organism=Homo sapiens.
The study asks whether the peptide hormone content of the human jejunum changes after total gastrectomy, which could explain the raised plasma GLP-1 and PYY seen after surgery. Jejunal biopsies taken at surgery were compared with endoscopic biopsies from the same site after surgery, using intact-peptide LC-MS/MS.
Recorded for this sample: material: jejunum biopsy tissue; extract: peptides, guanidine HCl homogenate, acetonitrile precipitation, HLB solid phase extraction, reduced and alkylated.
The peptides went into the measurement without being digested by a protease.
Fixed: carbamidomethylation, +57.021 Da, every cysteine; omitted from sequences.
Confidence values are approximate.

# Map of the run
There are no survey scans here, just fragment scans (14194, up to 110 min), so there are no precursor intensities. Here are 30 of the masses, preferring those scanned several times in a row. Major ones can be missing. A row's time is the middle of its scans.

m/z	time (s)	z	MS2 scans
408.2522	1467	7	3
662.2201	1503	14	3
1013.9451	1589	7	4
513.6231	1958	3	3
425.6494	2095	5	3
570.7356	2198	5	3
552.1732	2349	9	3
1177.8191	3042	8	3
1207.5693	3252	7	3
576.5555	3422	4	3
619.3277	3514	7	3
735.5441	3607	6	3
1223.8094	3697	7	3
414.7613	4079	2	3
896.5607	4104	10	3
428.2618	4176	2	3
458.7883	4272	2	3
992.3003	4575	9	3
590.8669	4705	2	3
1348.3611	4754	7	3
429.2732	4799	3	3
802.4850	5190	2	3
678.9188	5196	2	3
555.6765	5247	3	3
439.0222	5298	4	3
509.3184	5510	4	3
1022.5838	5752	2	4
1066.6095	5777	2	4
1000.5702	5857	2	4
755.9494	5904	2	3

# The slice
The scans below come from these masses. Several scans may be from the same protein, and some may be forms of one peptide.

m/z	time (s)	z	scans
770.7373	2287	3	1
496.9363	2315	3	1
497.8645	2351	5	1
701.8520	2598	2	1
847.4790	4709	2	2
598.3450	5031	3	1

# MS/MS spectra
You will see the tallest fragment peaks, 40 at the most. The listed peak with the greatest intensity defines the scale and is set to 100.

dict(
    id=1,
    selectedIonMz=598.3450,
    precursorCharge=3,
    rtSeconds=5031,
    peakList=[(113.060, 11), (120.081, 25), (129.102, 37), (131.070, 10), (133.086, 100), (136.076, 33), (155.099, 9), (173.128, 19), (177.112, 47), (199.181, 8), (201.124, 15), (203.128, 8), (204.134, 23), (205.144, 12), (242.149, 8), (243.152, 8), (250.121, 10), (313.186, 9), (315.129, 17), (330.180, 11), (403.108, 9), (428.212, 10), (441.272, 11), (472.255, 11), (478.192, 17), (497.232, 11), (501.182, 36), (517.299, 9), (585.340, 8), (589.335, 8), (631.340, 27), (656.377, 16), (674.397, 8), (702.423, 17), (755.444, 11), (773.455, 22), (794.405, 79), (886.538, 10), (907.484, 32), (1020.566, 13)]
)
Putative peptide: VTFLGALALIYNEALKG (0.99)
From: Protein S100-A6 (S100A6, P06703)
Marked peaks:
| m/z | ion |
|---|---|
| 120.081 | imm(F) |
| 136.076 | imm(Y) |
| 173.128 | a2 |
| 201.124 | b2 |
| 204.134 | y2 |
| 242.149 | int LGA |
| 313.186 | int GALA |
| 315.129 | int NEA |
| 330.180 | b3-H2O |
| 428.212 | int NEAL |
| 478.192 | int YNEA |
| 517.299 | y5 |
| 589.335 | b6 |
| 631.340 | y6 |
| 702.423 | b7 |
| 755.444 | b8-H2O |
| 773.455 | b8 |
| 794.405 | y7 |
| 886.538 | b9 |
| 907.484 | y8 |
| 1020.566 | y9 |

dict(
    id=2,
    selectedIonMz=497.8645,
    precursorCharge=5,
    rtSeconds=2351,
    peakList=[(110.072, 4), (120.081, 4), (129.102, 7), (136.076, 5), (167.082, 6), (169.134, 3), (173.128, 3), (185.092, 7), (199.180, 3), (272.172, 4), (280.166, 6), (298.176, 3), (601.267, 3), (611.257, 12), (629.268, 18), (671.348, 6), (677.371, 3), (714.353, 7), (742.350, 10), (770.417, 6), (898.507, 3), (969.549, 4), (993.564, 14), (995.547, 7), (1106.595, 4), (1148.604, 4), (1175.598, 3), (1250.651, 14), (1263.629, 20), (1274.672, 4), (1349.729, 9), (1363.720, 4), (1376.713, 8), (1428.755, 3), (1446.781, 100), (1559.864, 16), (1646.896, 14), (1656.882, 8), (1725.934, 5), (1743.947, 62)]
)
Putative peptide: EGHFSALPSLPVGSHAKVSSPQPR (0.99)
From: Gastric inhibitory polypeptide (GIP, P09681)
Marked peaks:
| m/z | ion |
|---|---|
| 110.072 | imm(H) |
| 120.081 | imm(F) |
| 167.082 | int PS-H2O |
| 185.092 | int PS |
| 272.172 | y2 |
| 280.166 | int LPS-H2O |
| 298.176 | int LPS |
| 611.257 | b6-H2O |
| 629.268 | b6 |
| 671.348 | y6 |
| 714.353 | a7 |
| 742.350 | b7 |
| 770.417 | y7 |
| 898.507 | y8 |
| 969.549 | y9 |
| 1106.595 | y10 |
| 1250.651 | y12 |
| 1349.729 | y13 |
| 1428.755 | y14-H2O |
| 1446.781 | y14 |
| 1559.864 | y15 |
| 1646.896 | y16 |
| 1725.934 | y17-H2O |
| 1743.947 | y17 |

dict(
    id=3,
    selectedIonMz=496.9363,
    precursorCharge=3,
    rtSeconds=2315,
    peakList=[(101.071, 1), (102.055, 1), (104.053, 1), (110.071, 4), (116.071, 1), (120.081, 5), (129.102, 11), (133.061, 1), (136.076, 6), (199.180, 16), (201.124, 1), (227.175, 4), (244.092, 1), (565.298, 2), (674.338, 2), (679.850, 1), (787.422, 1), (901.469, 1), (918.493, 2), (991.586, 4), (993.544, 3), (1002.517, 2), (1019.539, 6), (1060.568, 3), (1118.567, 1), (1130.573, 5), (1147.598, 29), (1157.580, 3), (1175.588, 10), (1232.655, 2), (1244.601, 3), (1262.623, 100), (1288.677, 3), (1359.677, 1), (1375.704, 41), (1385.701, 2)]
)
Putative peptide: LLDQTNLCRLRS (0.90)
From: Gastric inhibitory polypeptide (GIP, P09681)
Marked peaks:
| m/z | ion |
|---|---|
| 101.071 | imm(Q) |
| 199.180 | a2 |
| 227.175 | b2 |
| 244.092 | int DQ |
| 565.298 | y9-H2O++ |
| 674.338 | y5-NH3 |
| 679.850 | y11-NH3++ |
| 787.422 | y6-NH3 |
| 901.469 | y7-NH3 |
| 918.493 | y7 |
| 1002.517 | y8-NH3 |
| 1019.539 | y8 |
| 1130.573 | y9-NH3 |
| 1147.598 | y9 |
| 1262.623 | y10 |
| 1375.704 | y11 |

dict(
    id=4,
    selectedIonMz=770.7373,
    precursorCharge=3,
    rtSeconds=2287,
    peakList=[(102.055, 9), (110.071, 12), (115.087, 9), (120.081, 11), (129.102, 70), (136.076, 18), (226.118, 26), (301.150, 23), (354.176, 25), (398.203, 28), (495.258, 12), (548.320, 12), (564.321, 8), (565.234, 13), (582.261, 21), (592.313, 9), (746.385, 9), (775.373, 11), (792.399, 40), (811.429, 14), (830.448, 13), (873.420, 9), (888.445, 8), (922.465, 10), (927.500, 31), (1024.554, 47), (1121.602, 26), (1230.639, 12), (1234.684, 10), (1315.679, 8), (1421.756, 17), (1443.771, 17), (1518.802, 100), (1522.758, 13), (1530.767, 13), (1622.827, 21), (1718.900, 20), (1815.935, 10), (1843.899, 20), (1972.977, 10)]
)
Putative peptide: GGNPQQPLPPPAGKPQGPPPPPQG (0.90)
From: Basic salivary proline-rich protein 3 (PRB3, Q04118)
Marked peaks:
| m/z | ion |
|---|---|
| 226.118 | int PQ |
| 301.150 | y3 |
| 354.176 | int PQQ |
| 398.203 | y4 |
| 495.258 | y5 |
| 548.320 | int PPPAGK |
| 565.234 | b6-NH3 |
| 582.261 | b6 |
| 592.313 | y6 |
| 746.385 | y8 |
| 775.373 | b8-NH3 |
| 792.399 | b8 |
| 811.429 | b17++ |
| 1421.756 | y15 |
| 1518.802 | y16 |
| 1718.900 | b18 |
| 1815.935 | b19 |

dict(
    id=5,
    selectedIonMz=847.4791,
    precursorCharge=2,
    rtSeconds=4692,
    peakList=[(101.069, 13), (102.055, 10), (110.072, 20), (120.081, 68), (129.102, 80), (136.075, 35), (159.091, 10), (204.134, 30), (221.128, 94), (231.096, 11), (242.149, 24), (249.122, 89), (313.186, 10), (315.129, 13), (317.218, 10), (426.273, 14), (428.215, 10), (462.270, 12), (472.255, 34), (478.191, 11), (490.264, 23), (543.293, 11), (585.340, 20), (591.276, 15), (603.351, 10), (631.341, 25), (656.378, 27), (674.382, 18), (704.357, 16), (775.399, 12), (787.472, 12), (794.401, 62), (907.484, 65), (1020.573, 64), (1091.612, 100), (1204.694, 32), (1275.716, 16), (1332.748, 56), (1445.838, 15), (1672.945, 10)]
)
Compared with scan 1, the neutral mass is about 99.07 Da lighter. Recurring here: that scan's y2, y6, y7, y8 and y9. Moved by the same mass: scan 1's b6 to 490.264 (b5 here), b7 to 603.351 (b6 here), b8 to 674.382 (b7 here), b9 to 787.472 (b8 here).
Putative peptide: TFLGALALIYNEALKG (0.99)
From: Protein S100-A6 (S100A6, P06703)
Marked peaks:
| m/z | ion |
|---|---|
| 102.055 | imm(E) |
| 120.081 | imm(F) |
| 136.075 | imm(Y) |
| 204.134 | y2 |
| 221.128 | a2 |
| 242.149 | int LGA |
| 249.122 | b2 |
| 313.186 | int GALA |
| 315.129 | int NEA |
| 317.218 | y3 |
| 428.215 | int NEAL |
| 462.270 | a5 |
| 472.255 | b5-H2O |
| 478.191 | int YNEA |
| 490.264 | b5 |
| 585.340 | b6-H2O |
| 603.351 | b6 |
| 631.341 | y6 |
| 656.378 | b7-H2O |
| 674.382 | b7 |
| 787.472 | b8 |
| 794.401 | y7 |
| 907.484 | y8 |
| 1020.573 | y9 |
| 1091.612 | y10 |
| 1204.694 | y11 |
| 1275.716 | y12 |
| 1332.748 | y13 |
| 1445.838 | y14 |

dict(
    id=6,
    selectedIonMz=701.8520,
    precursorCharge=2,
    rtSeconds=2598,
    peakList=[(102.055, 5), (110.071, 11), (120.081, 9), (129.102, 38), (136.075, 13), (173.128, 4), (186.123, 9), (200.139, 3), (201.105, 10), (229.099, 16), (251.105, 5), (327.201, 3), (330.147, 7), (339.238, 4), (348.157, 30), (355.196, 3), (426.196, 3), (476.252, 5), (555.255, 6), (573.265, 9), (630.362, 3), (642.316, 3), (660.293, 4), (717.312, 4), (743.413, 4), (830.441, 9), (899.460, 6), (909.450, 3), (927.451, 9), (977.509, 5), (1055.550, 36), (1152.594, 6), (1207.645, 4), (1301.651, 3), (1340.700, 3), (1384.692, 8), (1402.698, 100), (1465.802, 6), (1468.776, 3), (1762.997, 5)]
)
Putative peptide: (pyro)-QEGKFSGPLKPMT (0.90)
From: Cadherin-17 (CDH17, Q12864)
Marked peaks:
| m/z | ion |
|---|---|
| 102.055 | y1-H2O |
| 120.081 | imm(F) |
| 251.105 | y2 |
| 330.147 | y3-H2O |
| 339.238 | int PLK |
| 348.157 | y3 |
| 355.196 | int SGPL |
| 426.196 | b4 |
| 476.252 | y4 |
| 555.255 | b5-H2O |
| 573.265 | b5 |
| 660.293 | b6 |
| 717.312 | b7 |
| 743.413 | y7 |
| 830.441 | y8 |
| 899.460 | a9 |
| 909.450 | b9-H2O |
| 927.451 | b9 |
| 977.509 | y9 |
| 1055.550 | b10 |
| 1152.594 | b11 |
| 1402.698 | prec |

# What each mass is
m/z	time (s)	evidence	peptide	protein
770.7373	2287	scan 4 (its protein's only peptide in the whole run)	GGNPQQPLPPPAGKPQGPPPPPQG	PRB3 (rests on one peptide)
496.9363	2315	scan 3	LLDQTNLCRLRS	GIP
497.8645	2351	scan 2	EGHFSALPSLPVGSHAKVSSPQPR	GIP
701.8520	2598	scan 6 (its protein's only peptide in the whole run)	(pyro)-QEGKFSGPLKPMT	CDH17 (rests on one peptide)
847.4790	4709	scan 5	TFLGALALIYNEALKG	S100A6
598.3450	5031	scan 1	VTFLGALALIYNEALKG	S100A6

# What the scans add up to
- Scans 1 and 5: 2 peptides of Protein S100-A6 (S100A6, P06703). These scans cover residues 74-90 of its 90 residues.
- Scans 2 and 3: 2 peptides of Gastric inhibitory polypeptide (GIP, P09681). These scans cover residues 25-48 and 141-152 of its 153 residues.